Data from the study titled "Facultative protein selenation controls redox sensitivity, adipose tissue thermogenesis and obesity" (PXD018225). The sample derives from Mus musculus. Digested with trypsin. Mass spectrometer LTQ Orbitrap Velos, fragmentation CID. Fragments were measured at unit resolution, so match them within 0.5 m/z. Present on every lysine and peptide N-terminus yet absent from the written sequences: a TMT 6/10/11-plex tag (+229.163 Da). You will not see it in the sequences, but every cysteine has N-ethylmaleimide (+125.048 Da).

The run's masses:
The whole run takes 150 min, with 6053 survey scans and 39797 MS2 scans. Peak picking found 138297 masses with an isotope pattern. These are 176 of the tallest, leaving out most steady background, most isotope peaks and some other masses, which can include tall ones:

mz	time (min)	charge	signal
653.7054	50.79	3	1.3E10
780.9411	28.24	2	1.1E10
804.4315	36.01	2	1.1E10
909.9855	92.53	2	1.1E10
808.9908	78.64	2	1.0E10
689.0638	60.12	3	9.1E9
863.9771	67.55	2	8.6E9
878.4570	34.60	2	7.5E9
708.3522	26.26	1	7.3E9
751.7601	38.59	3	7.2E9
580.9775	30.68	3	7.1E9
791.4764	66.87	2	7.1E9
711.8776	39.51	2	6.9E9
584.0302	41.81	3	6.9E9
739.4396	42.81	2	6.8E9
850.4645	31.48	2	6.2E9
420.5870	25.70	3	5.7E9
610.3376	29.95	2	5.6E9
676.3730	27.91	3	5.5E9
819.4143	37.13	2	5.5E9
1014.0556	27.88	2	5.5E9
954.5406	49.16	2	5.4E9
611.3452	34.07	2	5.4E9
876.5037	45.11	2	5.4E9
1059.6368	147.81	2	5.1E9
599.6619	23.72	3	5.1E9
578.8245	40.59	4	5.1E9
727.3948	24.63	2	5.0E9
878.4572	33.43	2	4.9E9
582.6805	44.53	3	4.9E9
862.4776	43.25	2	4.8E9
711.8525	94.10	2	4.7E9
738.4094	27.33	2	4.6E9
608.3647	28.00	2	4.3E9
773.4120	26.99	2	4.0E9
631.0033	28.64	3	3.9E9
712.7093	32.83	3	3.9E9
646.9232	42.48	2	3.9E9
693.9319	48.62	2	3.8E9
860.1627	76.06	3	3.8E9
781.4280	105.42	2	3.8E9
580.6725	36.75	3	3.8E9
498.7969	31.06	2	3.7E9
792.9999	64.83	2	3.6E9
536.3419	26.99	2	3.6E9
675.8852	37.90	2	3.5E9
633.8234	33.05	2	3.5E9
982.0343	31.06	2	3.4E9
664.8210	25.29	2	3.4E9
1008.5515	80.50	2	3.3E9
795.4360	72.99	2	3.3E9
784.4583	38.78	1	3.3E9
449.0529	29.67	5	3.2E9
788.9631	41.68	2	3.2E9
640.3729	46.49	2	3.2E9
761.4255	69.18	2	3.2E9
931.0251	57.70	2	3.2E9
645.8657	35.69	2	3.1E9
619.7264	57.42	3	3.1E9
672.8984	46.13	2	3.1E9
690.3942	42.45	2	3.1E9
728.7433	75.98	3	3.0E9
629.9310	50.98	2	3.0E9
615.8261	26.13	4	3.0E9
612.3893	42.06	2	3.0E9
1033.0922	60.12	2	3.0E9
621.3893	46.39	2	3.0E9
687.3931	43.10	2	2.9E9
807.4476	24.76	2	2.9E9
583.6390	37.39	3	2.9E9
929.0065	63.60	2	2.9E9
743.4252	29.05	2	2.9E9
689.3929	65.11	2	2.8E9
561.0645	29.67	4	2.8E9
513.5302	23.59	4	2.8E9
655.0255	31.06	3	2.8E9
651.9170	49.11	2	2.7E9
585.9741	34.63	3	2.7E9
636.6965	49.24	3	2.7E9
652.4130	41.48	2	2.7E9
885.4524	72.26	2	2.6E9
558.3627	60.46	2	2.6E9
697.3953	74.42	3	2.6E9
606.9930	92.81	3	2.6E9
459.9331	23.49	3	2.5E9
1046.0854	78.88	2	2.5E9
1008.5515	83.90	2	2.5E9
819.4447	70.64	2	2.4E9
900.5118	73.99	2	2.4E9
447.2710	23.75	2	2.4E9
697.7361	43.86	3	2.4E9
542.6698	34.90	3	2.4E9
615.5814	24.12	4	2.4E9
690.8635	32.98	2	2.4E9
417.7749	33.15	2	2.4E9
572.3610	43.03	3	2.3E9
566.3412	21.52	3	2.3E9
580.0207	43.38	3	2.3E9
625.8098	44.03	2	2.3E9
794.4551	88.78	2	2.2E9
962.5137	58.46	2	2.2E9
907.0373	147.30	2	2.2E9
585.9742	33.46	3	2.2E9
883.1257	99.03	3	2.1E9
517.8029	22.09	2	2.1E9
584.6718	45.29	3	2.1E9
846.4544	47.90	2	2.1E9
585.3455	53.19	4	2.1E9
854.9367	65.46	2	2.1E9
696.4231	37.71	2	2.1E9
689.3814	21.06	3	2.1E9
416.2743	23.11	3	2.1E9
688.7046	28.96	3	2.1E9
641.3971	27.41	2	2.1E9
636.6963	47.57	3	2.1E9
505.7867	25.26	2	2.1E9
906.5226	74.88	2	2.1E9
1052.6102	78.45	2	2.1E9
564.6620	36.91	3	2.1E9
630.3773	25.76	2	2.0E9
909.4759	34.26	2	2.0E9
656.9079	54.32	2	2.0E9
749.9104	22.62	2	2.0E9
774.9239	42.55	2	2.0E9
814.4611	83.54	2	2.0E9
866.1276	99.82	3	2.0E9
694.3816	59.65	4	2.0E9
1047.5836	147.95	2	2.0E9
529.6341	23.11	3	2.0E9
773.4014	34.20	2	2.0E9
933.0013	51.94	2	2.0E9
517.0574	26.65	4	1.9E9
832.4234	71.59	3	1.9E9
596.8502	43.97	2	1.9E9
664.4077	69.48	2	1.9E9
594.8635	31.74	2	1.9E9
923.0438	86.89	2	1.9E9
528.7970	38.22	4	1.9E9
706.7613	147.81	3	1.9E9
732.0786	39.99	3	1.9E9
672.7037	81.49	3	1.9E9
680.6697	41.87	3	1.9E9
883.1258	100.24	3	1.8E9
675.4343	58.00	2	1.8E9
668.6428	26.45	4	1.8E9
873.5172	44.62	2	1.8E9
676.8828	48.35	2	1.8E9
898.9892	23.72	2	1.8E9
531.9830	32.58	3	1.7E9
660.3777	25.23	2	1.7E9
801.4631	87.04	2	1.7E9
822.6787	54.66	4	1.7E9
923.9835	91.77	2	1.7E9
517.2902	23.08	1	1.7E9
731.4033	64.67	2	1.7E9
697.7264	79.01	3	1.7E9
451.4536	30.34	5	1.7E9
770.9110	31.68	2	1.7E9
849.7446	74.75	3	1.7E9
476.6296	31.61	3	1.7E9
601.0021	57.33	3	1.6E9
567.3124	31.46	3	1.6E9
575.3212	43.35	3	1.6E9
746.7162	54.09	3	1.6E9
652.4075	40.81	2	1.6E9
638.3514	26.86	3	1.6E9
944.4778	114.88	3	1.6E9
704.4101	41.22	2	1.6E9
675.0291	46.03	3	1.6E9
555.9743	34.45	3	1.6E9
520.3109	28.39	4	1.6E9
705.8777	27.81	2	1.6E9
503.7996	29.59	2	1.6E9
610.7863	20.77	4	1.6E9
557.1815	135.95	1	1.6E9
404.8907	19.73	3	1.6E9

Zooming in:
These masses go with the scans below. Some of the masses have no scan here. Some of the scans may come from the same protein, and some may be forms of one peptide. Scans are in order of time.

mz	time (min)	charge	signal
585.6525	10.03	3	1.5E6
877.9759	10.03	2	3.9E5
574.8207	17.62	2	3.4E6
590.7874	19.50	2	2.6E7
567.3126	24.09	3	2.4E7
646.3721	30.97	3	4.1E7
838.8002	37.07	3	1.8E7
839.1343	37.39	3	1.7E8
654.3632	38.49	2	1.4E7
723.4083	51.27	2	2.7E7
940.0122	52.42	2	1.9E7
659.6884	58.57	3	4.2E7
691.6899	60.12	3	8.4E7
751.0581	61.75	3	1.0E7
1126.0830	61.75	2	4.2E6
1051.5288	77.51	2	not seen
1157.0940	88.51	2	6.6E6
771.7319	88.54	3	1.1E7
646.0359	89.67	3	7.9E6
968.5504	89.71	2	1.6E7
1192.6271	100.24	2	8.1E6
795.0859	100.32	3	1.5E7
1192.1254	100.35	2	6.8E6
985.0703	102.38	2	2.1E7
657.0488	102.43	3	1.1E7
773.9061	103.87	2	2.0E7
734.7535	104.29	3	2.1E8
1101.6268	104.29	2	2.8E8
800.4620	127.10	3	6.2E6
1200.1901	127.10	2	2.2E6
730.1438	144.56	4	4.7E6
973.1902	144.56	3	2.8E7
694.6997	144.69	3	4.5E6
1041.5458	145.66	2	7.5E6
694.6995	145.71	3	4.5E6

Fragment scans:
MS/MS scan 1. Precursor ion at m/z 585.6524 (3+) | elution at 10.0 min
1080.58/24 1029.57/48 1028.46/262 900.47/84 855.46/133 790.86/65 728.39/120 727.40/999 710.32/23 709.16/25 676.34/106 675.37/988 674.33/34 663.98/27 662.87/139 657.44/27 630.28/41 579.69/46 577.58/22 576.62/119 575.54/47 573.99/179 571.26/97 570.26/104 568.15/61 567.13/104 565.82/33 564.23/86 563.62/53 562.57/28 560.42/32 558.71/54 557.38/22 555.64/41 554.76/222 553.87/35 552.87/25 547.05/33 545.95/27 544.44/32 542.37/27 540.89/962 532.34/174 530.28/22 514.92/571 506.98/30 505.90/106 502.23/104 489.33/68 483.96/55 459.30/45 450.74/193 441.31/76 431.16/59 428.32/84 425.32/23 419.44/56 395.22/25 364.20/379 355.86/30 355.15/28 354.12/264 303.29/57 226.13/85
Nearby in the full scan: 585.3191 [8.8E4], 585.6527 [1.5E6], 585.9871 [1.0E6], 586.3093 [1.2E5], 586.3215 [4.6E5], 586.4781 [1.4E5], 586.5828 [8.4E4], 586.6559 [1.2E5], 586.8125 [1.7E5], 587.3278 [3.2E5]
Ranking: {"SATVSPQQPQAQQR": "99%"}
Annotated peaks:
ion	m/z
y2	303.29
y6^2+	364.20
y7^2+	428.32
y3	431.16
b7^2+	450.74
b3	489.33
y4	502.23
b8-H2O^2+	505.90
b8^2+	514.92
y9^2+	540.89
b9-H2O^2+ or b9-NH3^2+	554.76
b4-H2O	570.26
y5	630.28
b5-H2O	657.44
b11^2+	662.87
b5	675.37
b5 M+1	676.34
y6	727.40
y6 M+1	728.39
b13^2+	790.86
y7	855.46
b7	900.47
b8	1028.46
b8 M+1	1029.57
y9	1080.58

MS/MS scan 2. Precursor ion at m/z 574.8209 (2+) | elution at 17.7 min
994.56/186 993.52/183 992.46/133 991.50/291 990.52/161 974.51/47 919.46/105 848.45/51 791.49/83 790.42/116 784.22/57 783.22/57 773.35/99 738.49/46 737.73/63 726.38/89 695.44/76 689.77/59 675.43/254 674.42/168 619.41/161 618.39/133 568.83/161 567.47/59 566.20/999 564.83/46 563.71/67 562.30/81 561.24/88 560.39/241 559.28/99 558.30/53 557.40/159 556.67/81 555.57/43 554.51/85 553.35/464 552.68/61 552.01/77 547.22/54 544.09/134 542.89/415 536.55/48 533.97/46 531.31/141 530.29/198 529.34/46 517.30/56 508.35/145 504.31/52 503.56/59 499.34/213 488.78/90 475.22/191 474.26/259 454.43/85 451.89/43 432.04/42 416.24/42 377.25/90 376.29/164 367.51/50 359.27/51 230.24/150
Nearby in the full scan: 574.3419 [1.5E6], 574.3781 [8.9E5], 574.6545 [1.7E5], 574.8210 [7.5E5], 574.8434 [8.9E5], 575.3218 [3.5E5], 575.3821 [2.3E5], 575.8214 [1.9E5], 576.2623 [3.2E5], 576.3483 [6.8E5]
Ranking: {"M[+15.9949]PGSATAIR": "99%"}
Annotated peaks:
ion	m/z
y3	359.27
b1	377.25
b2	474.26
b3 or y5	531.31
prec-H2O^2+	566.20
y6	618.39
y7	675.43
b6	790.42
b8	974.51

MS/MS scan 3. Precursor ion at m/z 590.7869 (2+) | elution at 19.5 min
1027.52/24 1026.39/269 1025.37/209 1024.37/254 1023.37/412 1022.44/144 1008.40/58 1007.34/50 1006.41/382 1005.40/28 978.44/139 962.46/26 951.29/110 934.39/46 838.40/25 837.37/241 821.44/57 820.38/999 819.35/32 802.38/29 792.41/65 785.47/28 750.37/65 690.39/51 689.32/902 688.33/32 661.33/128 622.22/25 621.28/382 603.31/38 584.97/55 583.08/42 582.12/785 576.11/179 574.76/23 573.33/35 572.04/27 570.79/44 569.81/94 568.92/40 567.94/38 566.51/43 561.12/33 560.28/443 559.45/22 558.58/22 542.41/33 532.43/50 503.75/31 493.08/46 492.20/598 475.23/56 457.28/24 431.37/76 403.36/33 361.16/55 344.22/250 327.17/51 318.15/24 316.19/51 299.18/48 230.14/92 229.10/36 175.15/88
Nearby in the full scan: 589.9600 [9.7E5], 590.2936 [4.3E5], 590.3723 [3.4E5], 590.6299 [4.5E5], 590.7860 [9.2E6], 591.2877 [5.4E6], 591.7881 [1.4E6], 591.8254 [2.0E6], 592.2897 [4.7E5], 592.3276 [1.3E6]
Ranking: {"NSEEMWR": "99%"}
Annotated peaks:
ion	m/z
y1	175.15
a1	316.19
b1	344.22
y2	361.16
a2	403.36
b2	431.37
y3-NH3	475.23
y3	492.20
y3 M+1	493.08
a3	532.43
b3-H2O	542.41
b3	560.28
b3 M+1	561.12
prec-H2O^2+	582.12
y4-H2O	603.31
y4	621.28
y4 M+1	622.22
a4	661.33
b4	689.32
b4 M+1	690.39
y5	750.37
a5	792.41
b5-H2O	802.38
y6-H2O	819.35
b5	820.38
b5 M+1	821.44
y6	837.37
y6 M+1	838.40
a6	978.44
b6	1006.41
b6 M+1	1007.34

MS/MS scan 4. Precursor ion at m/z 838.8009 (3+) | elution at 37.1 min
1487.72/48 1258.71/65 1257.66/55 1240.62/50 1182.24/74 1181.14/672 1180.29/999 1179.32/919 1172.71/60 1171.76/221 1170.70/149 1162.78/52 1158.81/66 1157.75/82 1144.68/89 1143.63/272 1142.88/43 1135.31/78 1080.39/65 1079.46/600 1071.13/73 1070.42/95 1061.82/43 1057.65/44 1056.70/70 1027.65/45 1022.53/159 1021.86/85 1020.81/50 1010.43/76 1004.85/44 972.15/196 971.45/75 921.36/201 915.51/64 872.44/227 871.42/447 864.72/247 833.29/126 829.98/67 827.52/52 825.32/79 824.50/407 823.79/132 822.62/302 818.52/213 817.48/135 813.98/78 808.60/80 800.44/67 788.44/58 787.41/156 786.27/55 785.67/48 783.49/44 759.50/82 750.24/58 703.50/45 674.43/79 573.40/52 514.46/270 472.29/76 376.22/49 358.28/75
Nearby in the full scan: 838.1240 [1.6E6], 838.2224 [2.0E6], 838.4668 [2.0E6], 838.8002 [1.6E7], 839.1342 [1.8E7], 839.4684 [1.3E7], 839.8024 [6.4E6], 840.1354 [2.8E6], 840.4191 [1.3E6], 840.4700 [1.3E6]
Ranking: {"QNTTLGATQLTERPACVK": "99%"}
Annotated peaks:
ion	m/z
y1	376.22
b2	472.29
y6^2+	514.46
b3	573.40
b4	674.43
y3	703.50
a5	759.50
b5	787.41
b5 M+1	788.44
y11^2+	800.44
b13^2+	822.62
y13^2+	864.72
y5	871.42
y5 M+1	872.44
b7	915.51
y14^2+	921.36
y15^2+	971.45
y16^2+	1022.53
y6	1027.65
b17^2+ or y17-H2O^2+	1070.42
y17^2+	1079.46
b12	1487.72

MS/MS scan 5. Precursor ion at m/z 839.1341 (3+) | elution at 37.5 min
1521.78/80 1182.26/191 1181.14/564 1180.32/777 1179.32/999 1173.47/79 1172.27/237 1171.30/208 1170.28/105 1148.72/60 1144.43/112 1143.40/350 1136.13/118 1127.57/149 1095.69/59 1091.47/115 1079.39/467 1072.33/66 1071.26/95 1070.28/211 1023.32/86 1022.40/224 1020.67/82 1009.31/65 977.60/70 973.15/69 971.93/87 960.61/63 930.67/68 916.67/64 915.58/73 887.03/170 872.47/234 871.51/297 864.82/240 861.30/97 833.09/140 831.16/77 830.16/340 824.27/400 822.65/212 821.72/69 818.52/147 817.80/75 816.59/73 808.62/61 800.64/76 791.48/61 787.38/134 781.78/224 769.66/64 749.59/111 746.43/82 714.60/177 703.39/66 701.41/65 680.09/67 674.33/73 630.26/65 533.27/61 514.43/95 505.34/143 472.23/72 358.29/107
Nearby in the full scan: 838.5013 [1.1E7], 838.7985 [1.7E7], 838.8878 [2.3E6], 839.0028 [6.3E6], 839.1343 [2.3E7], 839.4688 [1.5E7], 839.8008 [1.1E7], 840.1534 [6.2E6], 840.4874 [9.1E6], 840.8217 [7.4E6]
Ranking: {"QNTTLGATQLTERPACVK with an M+1 precursor": "99%"}
Annotated peaks:
ion	m/z
b1 or y1-H2O	358.29
b2	472.23
y6^2+	514.43
b4	674.33
b11^2+	680.09
y3	703.39
b5	787.38
y11-H2O^2+	791.48
y11^2+	800.64
b13^2+	822.65
prec-H2O^3+	833.09
y13^2+	864.82
y5	871.51
b7	915.58
y15^2+	971.93
b16^2+	1020.67
y16^2+	1022.40
b17^2+ or y17-H2O^2+	1070.28
y17^2+	1079.39

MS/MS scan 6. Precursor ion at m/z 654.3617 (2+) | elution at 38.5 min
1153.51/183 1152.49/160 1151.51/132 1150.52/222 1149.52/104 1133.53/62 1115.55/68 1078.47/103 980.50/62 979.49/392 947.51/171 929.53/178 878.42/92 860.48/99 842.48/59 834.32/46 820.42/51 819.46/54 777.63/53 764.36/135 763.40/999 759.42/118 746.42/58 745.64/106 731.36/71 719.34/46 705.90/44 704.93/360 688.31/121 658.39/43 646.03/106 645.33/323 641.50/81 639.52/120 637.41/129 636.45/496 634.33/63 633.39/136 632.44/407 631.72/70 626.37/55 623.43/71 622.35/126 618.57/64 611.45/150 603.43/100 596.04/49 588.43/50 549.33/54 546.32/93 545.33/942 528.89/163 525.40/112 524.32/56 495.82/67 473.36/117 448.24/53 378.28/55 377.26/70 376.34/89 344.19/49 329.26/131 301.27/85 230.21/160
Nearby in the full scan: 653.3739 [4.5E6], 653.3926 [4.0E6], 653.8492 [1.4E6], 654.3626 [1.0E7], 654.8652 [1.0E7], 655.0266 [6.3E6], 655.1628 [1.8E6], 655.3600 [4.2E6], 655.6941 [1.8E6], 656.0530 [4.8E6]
Ranking: {"VTDLTTSWR": "99%"}
Annotated peaks:
ion	m/z
a1	301.27
b1	329.26
y2-NH3	344.19
y3	448.24
b3	545.33
b3 M+1	546.32
y4	549.33
prec-H2O^2+	645.33
b4	658.39
a5	731.36
b5	759.42
y6	763.40
y6 M+1	764.36
b6-H2O	842.48
b6	860.48
y7	878.42
b7-H2O	929.53
b7	947.51
y8	979.49
y8 M+1	980.50
b8-H2O	1115.55
b8	1133.53

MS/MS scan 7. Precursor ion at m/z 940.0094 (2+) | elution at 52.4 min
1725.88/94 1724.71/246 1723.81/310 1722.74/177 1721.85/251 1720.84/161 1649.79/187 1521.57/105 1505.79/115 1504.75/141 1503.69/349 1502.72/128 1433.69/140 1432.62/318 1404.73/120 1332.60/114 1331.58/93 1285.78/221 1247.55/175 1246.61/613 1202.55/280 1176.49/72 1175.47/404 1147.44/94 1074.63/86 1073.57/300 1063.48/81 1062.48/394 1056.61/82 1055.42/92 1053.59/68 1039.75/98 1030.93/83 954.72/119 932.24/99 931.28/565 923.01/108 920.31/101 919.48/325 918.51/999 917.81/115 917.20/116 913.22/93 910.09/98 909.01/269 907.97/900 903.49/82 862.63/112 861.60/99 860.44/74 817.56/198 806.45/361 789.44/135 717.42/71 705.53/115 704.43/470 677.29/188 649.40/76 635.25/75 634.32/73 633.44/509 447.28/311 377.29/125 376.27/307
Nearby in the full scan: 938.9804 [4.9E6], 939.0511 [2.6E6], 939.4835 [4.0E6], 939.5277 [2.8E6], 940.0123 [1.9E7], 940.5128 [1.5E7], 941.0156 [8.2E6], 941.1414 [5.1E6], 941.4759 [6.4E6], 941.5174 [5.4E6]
Ranking: {"FGNEEQQLAWAK": "99%"}
Annotated peaks:
ion	m/z
y1	376.27
y2	447.28
y3	633.44
y3 M+1	634.32
a4	649.40
b4	677.29
y4	704.43
y4 M+1	705.53
b5-NH3	789.44
b5	806.45
y5	817.56
prec-H2O^2+	931.28
b7	1062.48
b7 M+1	1063.48
y7	1073.57
y7 M+1	1074.63
b8	1175.47
b8 M+1	1176.49
y8	1202.55
b9	1246.61
b9 M+1	1247.55
y9	1331.58
a10	1404.73
b10	1432.62
b10 M+1	1433.69
y11	1502.72
b11	1503.69
b11 M+1	1504.75

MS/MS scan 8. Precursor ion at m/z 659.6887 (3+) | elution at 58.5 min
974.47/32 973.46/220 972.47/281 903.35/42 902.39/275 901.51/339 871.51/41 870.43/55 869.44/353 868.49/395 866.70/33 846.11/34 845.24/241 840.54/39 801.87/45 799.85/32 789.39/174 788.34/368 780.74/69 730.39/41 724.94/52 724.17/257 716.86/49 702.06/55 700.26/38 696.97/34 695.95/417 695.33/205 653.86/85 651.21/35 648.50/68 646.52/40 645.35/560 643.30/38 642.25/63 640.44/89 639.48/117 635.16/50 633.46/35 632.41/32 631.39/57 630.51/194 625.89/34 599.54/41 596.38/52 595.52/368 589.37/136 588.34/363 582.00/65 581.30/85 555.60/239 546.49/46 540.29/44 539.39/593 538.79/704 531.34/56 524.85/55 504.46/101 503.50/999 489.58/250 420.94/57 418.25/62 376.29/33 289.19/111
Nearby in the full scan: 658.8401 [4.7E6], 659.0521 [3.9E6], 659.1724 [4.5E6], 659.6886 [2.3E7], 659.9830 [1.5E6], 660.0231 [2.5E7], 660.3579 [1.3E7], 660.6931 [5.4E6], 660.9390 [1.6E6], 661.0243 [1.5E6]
Ranking: {"CSIPIHALEAGIENR": "99%"}
Annotated peaks:
ion	m/z
y2	289.19
y3	418.25
b6^2+	503.50
y4	531.34
b7^2+	538.79
y10^2+	555.60
y5	588.34
y5 M+1	589.37
b8^2+	595.52
prec-H2O^3+	653.86
b10^2+	695.33
b11^2+	724.17
y7	788.34
y7 M+1	789.39
a5	840.54
b13^2+	845.24
b5	868.49
y8	901.51
y9	972.47
y9 M+1	973.46

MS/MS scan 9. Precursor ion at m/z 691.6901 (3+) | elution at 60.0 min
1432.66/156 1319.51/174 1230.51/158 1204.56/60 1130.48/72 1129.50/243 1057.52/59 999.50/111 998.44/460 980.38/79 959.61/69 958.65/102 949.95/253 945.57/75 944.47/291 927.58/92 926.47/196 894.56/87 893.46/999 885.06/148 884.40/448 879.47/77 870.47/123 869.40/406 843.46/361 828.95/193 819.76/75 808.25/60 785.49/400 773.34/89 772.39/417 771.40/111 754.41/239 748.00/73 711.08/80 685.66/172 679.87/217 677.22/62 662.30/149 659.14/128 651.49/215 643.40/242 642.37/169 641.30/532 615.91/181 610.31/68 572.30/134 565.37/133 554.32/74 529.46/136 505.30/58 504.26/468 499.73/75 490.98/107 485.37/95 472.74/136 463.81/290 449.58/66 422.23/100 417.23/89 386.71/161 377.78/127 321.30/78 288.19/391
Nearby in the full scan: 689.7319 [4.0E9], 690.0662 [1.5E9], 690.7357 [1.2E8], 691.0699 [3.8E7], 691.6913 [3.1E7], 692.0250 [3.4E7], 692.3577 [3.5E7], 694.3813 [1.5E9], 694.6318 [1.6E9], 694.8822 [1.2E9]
Ranking: {"ALASAEATMEDLHSEIR": "99%"}
Annotated peaks:
ion	m/z
y2	288.19
y5^2+	321.30
b6^2+	386.71
y3	417.23
b7^2+	422.23
b8-H2O^2+	463.81
b8^2+	472.74
b3	485.37
y8^2+	499.73
y4	504.26
y4 M+1	505.30
b9-H2O^2+	529.46
b4-H2O	554.32
y9^2+	565.37
b4	572.30
y10^2+	615.91
y5	641.30
y5 M+1	642.37
b5	643.40
y11^2+ or b11-H2O^2+	651.49
prec-H2O^3+	685.66
y6	754.41
b6	772.39
b6 M+1	773.34
b13^2+	785.49
b14^2+	828.95
b7	843.46
y7	869.40
y7 M+1	870.47
b15-H2O^2+	884.40
b15^2+	893.46
b8-H2O	926.47
b8-H2O M+1	927.58
b8	944.47
b8 M+1	945.57
b16^2+	949.95
y8-H2O	980.38
y8	998.44
y8 M+1	999.50
b9-H2O	1057.52
y9	1129.50
y9 M+1	1130.48
b10	1204.56
y10	1230.51
b11	1319.51
b12	1432.66

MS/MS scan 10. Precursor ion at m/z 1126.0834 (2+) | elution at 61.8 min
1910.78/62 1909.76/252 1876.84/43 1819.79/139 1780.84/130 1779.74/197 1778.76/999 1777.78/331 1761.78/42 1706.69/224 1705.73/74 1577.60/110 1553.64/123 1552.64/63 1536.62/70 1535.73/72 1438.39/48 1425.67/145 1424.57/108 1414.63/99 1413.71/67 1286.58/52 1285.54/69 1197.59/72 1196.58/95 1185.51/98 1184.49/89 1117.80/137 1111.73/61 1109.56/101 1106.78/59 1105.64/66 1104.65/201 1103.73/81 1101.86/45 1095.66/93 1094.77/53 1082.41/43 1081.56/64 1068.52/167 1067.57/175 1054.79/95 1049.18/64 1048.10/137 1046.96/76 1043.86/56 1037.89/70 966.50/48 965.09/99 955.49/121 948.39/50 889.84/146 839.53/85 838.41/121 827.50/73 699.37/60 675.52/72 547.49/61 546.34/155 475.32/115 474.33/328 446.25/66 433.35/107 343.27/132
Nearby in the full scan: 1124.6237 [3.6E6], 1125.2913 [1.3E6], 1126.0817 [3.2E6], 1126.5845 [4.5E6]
Ranking: {"LMPQQCETQYELGK": "99%"}
Annotated peaks:
ion	m/z
b1	343.27
y2	433.35
a2	446.25
b2	474.33
b2 M+1	475.32
y3	546.34
y3 M+1	547.49
y4	675.52
b4	699.37
b5	827.50
y5	838.41
y5 M+1	839.53
y12^2+	889.84
y6	966.50
y7	1067.57
prec-NH3^2+	1117.80
b7	1184.49
y8	1196.58
y8 M+1	1197.59
b8	1285.54
b8 M+1	1286.58
b9	1413.71
y9	1424.57
y10-NH3	1535.73
y10-NH3 M+1	1536.62
y10	1552.64
b11	1705.73
y12	1777.78

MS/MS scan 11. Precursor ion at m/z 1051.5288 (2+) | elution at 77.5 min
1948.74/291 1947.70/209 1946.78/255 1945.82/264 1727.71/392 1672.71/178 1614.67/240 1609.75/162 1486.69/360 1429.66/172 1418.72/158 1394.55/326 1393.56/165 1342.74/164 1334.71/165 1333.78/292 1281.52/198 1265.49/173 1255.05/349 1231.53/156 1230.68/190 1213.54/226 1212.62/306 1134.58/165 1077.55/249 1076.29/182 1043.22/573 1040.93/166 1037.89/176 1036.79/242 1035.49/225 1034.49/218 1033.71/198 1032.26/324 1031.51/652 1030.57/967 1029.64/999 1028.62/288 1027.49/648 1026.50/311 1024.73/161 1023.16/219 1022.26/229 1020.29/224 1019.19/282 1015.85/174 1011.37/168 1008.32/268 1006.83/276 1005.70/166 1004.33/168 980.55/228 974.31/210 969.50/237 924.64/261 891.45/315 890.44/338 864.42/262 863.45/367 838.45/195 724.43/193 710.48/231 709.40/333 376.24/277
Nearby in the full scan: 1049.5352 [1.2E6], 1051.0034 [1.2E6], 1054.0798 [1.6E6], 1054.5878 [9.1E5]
Ranking: {"NSWGSEWGMEGYIK": "90%"}
Annotated peaks:
ion	m/z
y1	376.24
y4	709.40
y5	838.45
b6	890.44
y6	969.50
y7	1026.50
y8	1212.62
y8 M+1	1213.54
b10	1393.56

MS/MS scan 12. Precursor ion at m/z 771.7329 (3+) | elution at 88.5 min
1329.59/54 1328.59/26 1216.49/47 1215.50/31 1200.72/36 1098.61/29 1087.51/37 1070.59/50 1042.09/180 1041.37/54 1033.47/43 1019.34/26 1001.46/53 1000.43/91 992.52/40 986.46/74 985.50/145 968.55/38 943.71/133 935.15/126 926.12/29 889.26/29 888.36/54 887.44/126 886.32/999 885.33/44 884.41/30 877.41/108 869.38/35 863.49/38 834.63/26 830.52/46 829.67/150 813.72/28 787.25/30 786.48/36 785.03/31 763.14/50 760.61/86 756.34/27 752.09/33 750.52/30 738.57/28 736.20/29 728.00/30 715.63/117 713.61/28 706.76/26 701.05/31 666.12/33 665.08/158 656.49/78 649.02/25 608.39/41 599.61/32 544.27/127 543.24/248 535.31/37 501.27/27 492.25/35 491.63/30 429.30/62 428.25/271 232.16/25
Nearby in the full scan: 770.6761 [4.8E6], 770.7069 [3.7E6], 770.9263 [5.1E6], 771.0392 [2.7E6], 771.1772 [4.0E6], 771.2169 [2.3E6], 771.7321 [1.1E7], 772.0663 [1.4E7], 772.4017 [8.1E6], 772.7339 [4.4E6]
Ranking: {"ACADATLSQITNNIDPVGR": "99%"}
Annotated peaks:
ion	m/z
y2	232.16
y4	428.25
y4 M+1	429.30
a2	501.27
y5	543.24
b9^2+	608.39
b10^2+	665.08
b11^2+	715.63
b5	786.48
b13^2+	829.67
b6-H2O	869.38
b14-H2O^2+ or b14-NH3^2+	877.41
y8	884.41
b14^2+	886.32
b15^2+	943.71
y9	985.50
y9 M+1	986.46
b7	1000.43
b7 M+1	1001.46
b8	1087.51
y10	1098.61
b9	1215.50
b10	1328.59

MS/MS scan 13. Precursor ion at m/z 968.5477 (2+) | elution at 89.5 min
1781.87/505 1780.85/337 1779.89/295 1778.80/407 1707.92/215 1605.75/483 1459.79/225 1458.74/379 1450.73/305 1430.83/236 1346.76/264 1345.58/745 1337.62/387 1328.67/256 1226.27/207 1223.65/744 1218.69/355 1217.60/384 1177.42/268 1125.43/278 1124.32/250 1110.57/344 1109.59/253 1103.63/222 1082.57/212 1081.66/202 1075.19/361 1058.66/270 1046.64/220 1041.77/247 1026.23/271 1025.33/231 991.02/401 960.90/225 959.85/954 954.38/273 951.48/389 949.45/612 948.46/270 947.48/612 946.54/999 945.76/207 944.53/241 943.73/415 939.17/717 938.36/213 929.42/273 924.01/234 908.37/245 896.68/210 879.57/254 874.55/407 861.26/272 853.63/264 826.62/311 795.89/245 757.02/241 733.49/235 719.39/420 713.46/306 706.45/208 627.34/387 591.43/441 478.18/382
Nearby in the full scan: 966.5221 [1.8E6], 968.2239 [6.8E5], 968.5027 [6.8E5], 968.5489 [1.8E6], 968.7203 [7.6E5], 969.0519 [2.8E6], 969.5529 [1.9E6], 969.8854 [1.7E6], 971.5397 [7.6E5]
Ranking: {"TFIQNNYLNLTLPR": "99%"}
Annotated peaks:
ion	m/z
b2	478.18
b3	591.43
y6	713.46
b4	719.39
y7	826.62
b6-H2O	929.42
prec-H2O^2+	959.85
y9	1103.63
b7	1110.57
y10	1217.60
y10 M+1	1218.69
b8	1223.65
y11-NH3	1328.67
b9	1337.62
y11	1345.58
y11 M+1	1346.76
b10	1450.73
y12	1458.74
y12 M+1	1459.79
y13	1605.75

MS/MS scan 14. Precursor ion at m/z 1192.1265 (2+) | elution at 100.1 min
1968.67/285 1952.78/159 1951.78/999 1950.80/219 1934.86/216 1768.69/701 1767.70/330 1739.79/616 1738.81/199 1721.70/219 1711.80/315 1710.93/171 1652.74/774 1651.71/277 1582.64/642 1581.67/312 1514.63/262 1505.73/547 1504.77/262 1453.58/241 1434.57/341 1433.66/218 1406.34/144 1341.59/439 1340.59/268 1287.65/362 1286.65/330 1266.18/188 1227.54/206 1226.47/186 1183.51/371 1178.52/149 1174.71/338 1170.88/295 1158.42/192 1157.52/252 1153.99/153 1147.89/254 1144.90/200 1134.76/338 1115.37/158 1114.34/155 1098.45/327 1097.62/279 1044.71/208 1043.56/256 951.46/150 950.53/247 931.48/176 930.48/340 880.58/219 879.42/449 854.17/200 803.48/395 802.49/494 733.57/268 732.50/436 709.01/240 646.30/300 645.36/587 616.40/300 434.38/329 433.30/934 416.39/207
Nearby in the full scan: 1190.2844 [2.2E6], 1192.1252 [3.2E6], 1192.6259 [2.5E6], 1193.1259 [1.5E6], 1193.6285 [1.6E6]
Ranking: {"WTVGEGALNEFAFSPDGK": "99%"}
Annotated peaks:
ion	m/z
b1 or y2-NH3	416.39
y2	433.30
y2 M+1	434.38
b3	616.40
y4	645.36
y4 M+1	646.30
y5	732.50
y5 M+1	733.57
b5	802.49
y6	879.42
y6 M+1	880.58
b7	930.48
b7 M+1	931.48
y7	950.53
y7 M+1	951.46
b8	1043.56
b8 M+1	1044.71
y8	1097.62
b9	1157.52
b9 M+1	1158.42
prec-H2O^2+	1183.51
y9	1226.47
b10	1286.65
y10	1340.59
b11	1433.66
b12	1504.77
y13	1581.67
b13	1651.71
y14	1710.93
b14	1738.81
y15	1767.70
b16	1950.80

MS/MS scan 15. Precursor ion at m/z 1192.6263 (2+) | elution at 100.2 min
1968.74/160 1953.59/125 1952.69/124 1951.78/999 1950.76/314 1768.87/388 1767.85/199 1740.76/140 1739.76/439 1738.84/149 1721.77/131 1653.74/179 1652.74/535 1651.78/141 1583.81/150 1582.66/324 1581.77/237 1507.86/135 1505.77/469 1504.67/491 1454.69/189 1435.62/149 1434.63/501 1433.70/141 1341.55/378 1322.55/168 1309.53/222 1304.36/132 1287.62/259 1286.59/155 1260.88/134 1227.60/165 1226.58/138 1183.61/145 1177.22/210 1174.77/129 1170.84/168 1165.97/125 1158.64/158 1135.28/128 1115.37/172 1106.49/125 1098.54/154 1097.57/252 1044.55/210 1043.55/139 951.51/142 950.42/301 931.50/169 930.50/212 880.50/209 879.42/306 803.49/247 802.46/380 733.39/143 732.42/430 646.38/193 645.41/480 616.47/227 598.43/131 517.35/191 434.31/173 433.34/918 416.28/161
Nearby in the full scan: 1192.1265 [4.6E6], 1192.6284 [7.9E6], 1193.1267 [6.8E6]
Relative to scan 14, this peptide measures about 1.00 Da heavier. Shared peaks include scan 14's b8, y2, y4, y5, y6, y7, y8 and y9.
Ranking: {"WTVGEGALN[+0.9840]EFAFSPDGK": "50%", "WTVGEGALNEFAFSPDGK with an M+1 precursor": "40%"}
Either deamidation, or the instrument picked a heavier isotope.
Annotated peaks, taking the likeliest candidate:
ion	m/z
b1	416.28
y2	433.34
y2 M+1	434.31
b2	517.35
b3-H2O	598.43
b3	616.47
y4	645.41
y4 M+1	646.38
y5	732.42
y5 M+1	733.39
b5	802.46
b5 M+1	803.49
y6	879.42
y6 M+1	880.50
b7	930.50
y7	950.42
y7 M+1	951.51
b8	1043.55
y8	1097.57
y8 M+1	1098.54
b9	1158.64
prec-H2O^2+	1183.61
y9	1226.58
b10	1287.62
y10	1341.55
b11	1434.63
b11 M+1	1435.62
y11	1454.69
y13	1582.66
y13 M+1	1583.81
b13	1652.74
b13 M+1	1653.74
b14-H2O	1721.77
b14	1739.76
b14 M+1	1740.76
y15	1768.87
b16	1951.78
b16 M+1	1952.69
y17	1968.74

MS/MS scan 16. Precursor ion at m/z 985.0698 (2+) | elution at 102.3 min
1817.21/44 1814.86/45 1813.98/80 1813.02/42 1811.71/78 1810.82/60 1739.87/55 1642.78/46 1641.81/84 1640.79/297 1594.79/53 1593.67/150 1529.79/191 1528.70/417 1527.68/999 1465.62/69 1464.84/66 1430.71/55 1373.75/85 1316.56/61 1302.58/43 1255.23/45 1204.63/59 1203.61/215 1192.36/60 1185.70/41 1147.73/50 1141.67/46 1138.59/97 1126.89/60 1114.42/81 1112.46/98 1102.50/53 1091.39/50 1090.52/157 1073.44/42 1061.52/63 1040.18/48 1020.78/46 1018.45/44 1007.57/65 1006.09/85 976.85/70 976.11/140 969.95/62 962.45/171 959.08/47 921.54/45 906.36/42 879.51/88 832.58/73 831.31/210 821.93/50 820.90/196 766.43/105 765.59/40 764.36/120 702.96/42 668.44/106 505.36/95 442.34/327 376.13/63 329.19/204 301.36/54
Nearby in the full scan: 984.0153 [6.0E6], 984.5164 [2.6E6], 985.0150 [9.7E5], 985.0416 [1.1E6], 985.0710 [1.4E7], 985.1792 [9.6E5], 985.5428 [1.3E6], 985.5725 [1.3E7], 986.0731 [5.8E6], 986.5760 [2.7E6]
Ranking: {"VLPGGILQMYYEK": "99%"}
Annotated peaks:
ion	m/z
a1	301.36
b1	329.19
y1	376.13
b2	442.34
y2	505.36
y3	668.44
y11^2+	764.36
b6	766.43
y12^2+	820.90
y4	831.31
b7	879.51
y5	962.45
prec-H2O^2+	976.11
b8	1007.57
y6-NH3	1073.44
y6	1090.52
y6 M+1	1091.39
b9	1138.59
y7-H2O	1185.70
y7	1203.61
y7 M+1	1204.63
y8	1316.56
y9	1373.75
y10	1430.71
b11	1464.84
y11	1527.68
y11 M+1	1528.70
b12	1593.67
b12 M+1	1594.79
y12	1640.79
y12 M+1	1641.81

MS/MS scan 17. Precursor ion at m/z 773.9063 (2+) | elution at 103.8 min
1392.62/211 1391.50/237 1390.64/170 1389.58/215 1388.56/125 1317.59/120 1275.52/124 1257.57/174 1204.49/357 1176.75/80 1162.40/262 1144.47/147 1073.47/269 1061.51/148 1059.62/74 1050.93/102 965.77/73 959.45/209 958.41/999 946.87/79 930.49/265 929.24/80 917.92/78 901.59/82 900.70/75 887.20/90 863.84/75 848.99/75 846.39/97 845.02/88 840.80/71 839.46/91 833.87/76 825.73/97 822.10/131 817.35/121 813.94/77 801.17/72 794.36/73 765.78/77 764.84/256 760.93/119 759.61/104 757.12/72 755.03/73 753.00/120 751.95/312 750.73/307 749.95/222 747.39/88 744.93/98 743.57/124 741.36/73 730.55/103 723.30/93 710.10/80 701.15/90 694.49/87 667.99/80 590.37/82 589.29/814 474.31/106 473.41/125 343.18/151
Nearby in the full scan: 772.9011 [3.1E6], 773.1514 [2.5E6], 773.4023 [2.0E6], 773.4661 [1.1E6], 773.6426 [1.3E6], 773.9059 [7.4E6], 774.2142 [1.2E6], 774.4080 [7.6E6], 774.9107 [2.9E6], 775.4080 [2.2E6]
Ranking: {"LMDCIMTLPR": "99%"}
Annotated peaks:
ion	m/z
b1	343.18
b3	589.29
b3 M+1	590.37
prec-H2O^2+	764.84
b4	817.35
b5	930.49
y7	958.41
y7 M+1	959.45
b6	1061.51
y8	1073.47
b7-H2O	1144.47
b7	1162.40
y9	1204.49
b8-H2O	1257.57
b8	1275.52

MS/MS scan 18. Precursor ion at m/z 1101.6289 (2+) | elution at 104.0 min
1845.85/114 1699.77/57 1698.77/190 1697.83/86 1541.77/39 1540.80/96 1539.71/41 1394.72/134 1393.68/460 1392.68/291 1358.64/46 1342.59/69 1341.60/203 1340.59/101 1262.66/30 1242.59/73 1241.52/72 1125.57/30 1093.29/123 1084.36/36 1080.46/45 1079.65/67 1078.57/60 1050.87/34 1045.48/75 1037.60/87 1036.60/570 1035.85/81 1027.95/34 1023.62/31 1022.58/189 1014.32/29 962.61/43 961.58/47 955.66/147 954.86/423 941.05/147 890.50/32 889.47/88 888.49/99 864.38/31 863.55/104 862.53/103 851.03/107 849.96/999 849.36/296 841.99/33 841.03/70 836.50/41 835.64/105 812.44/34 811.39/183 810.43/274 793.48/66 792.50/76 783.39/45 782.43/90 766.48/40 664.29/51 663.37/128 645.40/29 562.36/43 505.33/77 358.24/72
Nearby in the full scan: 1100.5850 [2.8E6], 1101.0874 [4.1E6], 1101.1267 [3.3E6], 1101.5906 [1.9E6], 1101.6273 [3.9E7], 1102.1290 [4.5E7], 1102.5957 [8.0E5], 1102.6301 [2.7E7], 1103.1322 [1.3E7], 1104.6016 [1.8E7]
Ranking: {"QFGTFPGNYVKPLYL": "98%"}
Annotated peaks:
ion	m/z
b1	358.24
b3	562.36
b4-H2O	645.40
b4	663.37
b4 M+1	664.29
a5	782.43
b5-H2O	792.50
b5	810.43
b5 M+1	811.39
y13^2+ or b11^2+	849.36
y5	862.53
b13^2+	954.86
y6	961.58
b8	1078.57
b9	1241.52
b10	1340.59
y10	1392.68
y11	1539.71
y13 or b11	1697.83

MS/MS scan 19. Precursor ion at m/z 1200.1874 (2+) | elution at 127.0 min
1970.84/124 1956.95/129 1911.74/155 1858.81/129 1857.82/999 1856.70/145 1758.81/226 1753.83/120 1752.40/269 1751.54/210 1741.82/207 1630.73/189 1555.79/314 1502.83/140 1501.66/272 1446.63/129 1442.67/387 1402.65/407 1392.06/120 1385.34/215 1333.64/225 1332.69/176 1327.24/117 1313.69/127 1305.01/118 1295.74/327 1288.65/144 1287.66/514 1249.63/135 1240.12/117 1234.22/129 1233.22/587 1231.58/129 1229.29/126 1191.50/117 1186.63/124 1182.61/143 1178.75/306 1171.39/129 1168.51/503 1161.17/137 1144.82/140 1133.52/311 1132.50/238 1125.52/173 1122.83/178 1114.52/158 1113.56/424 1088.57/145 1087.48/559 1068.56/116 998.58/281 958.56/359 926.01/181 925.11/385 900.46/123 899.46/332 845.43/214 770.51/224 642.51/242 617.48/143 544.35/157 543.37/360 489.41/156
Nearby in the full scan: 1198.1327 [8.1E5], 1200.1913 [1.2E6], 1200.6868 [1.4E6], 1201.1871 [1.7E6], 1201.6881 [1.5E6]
Ranking: {"SILPSNLLTVCQEGTLK": "90%"}
Annotated peaks:
ion	m/z
y2	489.41
b3	543.37
b3 M+1	544.35
y7	1132.50
b9	1168.51
y8	1231.58
b10-H2O	1249.63
y9	1332.69
y13-H2O	1741.82
y14	1856.70

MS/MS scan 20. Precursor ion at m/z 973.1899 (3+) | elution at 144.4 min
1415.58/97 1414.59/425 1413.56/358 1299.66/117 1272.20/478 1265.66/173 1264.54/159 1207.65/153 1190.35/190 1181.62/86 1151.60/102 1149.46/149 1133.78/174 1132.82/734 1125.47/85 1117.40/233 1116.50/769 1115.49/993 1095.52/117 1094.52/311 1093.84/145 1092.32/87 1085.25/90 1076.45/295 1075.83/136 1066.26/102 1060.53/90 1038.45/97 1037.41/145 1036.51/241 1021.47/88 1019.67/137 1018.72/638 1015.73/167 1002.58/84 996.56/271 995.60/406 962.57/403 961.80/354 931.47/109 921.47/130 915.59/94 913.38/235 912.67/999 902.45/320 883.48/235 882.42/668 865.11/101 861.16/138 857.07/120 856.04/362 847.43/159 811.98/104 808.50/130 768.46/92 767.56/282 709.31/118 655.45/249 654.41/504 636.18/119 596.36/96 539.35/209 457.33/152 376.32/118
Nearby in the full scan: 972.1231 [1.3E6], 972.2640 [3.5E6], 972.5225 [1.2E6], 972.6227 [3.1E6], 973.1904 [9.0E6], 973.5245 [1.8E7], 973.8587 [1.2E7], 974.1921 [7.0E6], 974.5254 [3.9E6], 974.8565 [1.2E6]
Ranking: {"VQPGCYLPSNPEAIVLDIDYK": "99%"}
Annotated peaks:
ion	m/z
y1	376.32
b2	457.33
y2	539.35
y3	654.41
y3 M+1	655.45
y4	767.56
y4 M+1	768.46
b13^2+	856.04
y5	882.42
y5 M+1	883.48
y14^2+	902.45
b14^2+	912.67
b15^2+	961.80
y6	995.60
y6 M+1	996.56
b6	1002.58
b16^2+	1018.72
b17^2+ or y7-H2O	1076.45
y7	1094.52
y7 M+1	1095.52
b7	1115.49
b7 M+1	1116.50
b18^2+	1132.82
b19^2+	1190.35
y8	1207.65
b9	1299.66
b10	1413.56

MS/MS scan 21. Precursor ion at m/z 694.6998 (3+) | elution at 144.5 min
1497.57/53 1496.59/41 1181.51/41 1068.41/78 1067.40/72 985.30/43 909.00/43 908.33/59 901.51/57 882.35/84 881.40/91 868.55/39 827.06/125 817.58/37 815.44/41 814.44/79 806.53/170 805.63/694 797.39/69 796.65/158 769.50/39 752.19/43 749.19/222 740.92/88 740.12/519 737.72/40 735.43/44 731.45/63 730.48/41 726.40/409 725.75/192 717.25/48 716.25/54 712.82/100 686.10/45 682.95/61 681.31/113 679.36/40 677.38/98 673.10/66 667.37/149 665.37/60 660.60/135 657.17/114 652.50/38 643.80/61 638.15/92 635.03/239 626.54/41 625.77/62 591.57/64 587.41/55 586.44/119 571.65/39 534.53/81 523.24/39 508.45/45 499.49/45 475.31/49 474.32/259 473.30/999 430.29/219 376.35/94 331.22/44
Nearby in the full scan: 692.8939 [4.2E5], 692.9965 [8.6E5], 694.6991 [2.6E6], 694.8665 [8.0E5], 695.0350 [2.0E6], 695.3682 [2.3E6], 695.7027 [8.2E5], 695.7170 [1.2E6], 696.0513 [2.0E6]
Ranking: {"FFDELWNSCLPK": "99%"}
Annotated peaks:
ion	m/z
y1	376.35
y2	473.30
y2 M+1	474.32
y6^2+	508.45
b6^2+	534.53
y3	586.44
y3 M+1	587.41
b7^2+	591.57
b8-H2O^2+	625.77
b8^2+	635.03
b9-H2O^2+	740.12
b9^2+	749.19
b10-H2O^2+ or y4-H2O	796.65
y4-NH3	797.39
b10^2+	805.63
y4	814.44
y4 M+1	815.44
b5	881.40
y5	901.51
b6	1067.40
b7	1181.51
b9	1496.59

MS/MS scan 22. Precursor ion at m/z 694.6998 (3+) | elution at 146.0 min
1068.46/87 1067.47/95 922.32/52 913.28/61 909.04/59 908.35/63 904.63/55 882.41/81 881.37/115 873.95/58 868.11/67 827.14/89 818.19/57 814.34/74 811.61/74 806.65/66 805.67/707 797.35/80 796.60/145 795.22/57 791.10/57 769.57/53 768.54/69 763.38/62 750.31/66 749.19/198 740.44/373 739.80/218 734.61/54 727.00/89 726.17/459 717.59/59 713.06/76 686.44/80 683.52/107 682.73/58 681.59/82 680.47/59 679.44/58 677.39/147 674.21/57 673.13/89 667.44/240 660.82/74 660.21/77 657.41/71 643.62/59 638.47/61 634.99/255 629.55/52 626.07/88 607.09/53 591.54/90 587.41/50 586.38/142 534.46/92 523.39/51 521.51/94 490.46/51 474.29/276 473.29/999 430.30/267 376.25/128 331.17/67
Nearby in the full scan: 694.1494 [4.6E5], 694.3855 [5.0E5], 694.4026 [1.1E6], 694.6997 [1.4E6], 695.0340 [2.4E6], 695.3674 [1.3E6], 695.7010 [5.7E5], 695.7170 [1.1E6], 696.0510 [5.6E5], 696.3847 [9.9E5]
Same precursor as scan 21, but 2 min later. Shared peaks include scan 21's b7^2+, b8^2+, b9^2+, b10^2+, y1, y2, y3 and y4.
Ranking: {"FFDELWNSCLPK": "99%"}
Annotated peaks:
ion	m/z
y1	376.25
y2	473.29
y2 M+1	474.29
b6^2+	534.46
y3	586.38
y3 M+1	587.41
b7^2+	591.54
b8^2+	634.99
b9-H2O^2+	739.80
b9^2+	749.19
b10^2+	805.67
y4	814.34
b5	881.37
b5 M+1	882.41
b6	1067.47

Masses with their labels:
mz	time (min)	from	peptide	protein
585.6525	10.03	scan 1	SATVSPQQPQAQQR	Sorbs1
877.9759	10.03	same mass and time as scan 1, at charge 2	SATVSPQQPQAQQR	Sorbs1
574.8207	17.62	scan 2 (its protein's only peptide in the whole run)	M[+15.9949]PGSATAIR	Map7 (rests on one peptide)
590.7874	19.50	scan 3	NSEEMWR	Exoc8
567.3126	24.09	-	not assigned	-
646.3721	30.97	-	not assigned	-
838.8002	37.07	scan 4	QNTTLGATQLTERPACVK	Pi4ka
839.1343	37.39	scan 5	QNTTLGATQLTERPACVK with an M+1 precursor	Pi4ka
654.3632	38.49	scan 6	VTDLTTSWR	Mical2
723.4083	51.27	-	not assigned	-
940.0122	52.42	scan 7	FGNEEQQLAWAK	Eps15l1
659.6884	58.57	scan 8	CSIPIHALEAGIENR	Spg11
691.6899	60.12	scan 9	ALASAEATMEDLHSEIR	Spg11
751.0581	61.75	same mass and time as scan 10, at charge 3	LMPQQCETQYELGK	Spg11
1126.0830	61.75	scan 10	LMPQQCETQYELGK	Spg11
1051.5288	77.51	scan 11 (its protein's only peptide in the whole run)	NSWGSEWGMEGYIK	Ctsl (rests on one peptide)
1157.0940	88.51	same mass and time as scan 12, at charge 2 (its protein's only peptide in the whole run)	ACADATLSQITNNIDPVGR	Gnb1 (rests on one peptide)
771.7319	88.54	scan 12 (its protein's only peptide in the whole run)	ACADATLSQITNNIDPVGR	Gnb1 (rests on one peptide)
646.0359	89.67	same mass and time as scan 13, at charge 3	TFIQNNYLNLTLPR	Mical2
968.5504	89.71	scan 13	TFIQNNYLNLTLPR	Mical2
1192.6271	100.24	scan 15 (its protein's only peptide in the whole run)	WTVGEGALN[+0.9840]EFAFSPDGK (uncertain)	Wdr20 (rests on one peptide)
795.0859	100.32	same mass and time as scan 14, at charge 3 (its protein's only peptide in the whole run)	WTVGEGALNEFAFSPDGK	Wdr20 (rests on one peptide)
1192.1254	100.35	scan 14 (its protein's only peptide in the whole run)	WTVGEGALNEFAFSPDGK	Wdr20 (rests on one peptide)
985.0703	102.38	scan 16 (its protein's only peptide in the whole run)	VLPGGILQMYYEK	Ston1 (rests on one peptide)
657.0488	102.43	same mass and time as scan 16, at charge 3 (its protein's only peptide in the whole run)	VLPGGILQMYYEK	Ston1 (rests on one peptide)
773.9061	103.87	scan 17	LMDCIMTLPR	Spg11
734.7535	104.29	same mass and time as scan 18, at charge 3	QFGTFPGNYVKPLYL	Sorbs1
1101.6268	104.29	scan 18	QFGTFPGNYVKPLYL	Sorbs1
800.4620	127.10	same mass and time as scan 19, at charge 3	SILPSNLLTVCQEGTLK	Pi4ka
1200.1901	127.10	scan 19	SILPSNLLTVCQEGTLK	Pi4ka
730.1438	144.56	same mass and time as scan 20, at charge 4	VQPGCYLPSNPEAIVLDIDYK	Pi4ka
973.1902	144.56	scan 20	VQPGCYLPSNPEAIVLDIDYK	Pi4ka
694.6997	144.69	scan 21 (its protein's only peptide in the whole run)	FFDELWNSCLPK	Ap5b1 (rests on one peptide)
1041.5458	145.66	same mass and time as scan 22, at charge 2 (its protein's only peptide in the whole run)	FFDELWNSCLPK	Ap5b1 (rests on one peptide)
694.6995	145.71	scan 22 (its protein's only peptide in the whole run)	FFDELWNSCLPK	Ap5b1 (rests on one peptide)

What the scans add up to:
- Scans 1 and 18: 2 peptides of Sorbin and SH3 domain-containing protein 1 (Sorbs1, Q62417). These scans cover residues 1205-1218 and 1276-1290 of its 1290 residues.
- Scans 4, 5, 19 and 20: 3 peptides of Phosphatidylinositol 4-kinase alpha (Pi4ka, E9Q3L2). These scans cover residues 239-255, 1119-1136 and 1773-1793 of its 2105 residues.
- Scans 6 and 13: 2 peptides of [F-actin]-monooxygenase MICAL2 (Mical2, Q8BML1). These scans cover residues 538-546 and 647-660 of its 1951 residues.
- Scans 8, 9, 10 and 17: 4 peptides of Spatacsin (Spg11, Q3UHA3). These scans cover residues 519-533, 1594-1607, 1902-1918 and 2308-2317 of its 2430 residues.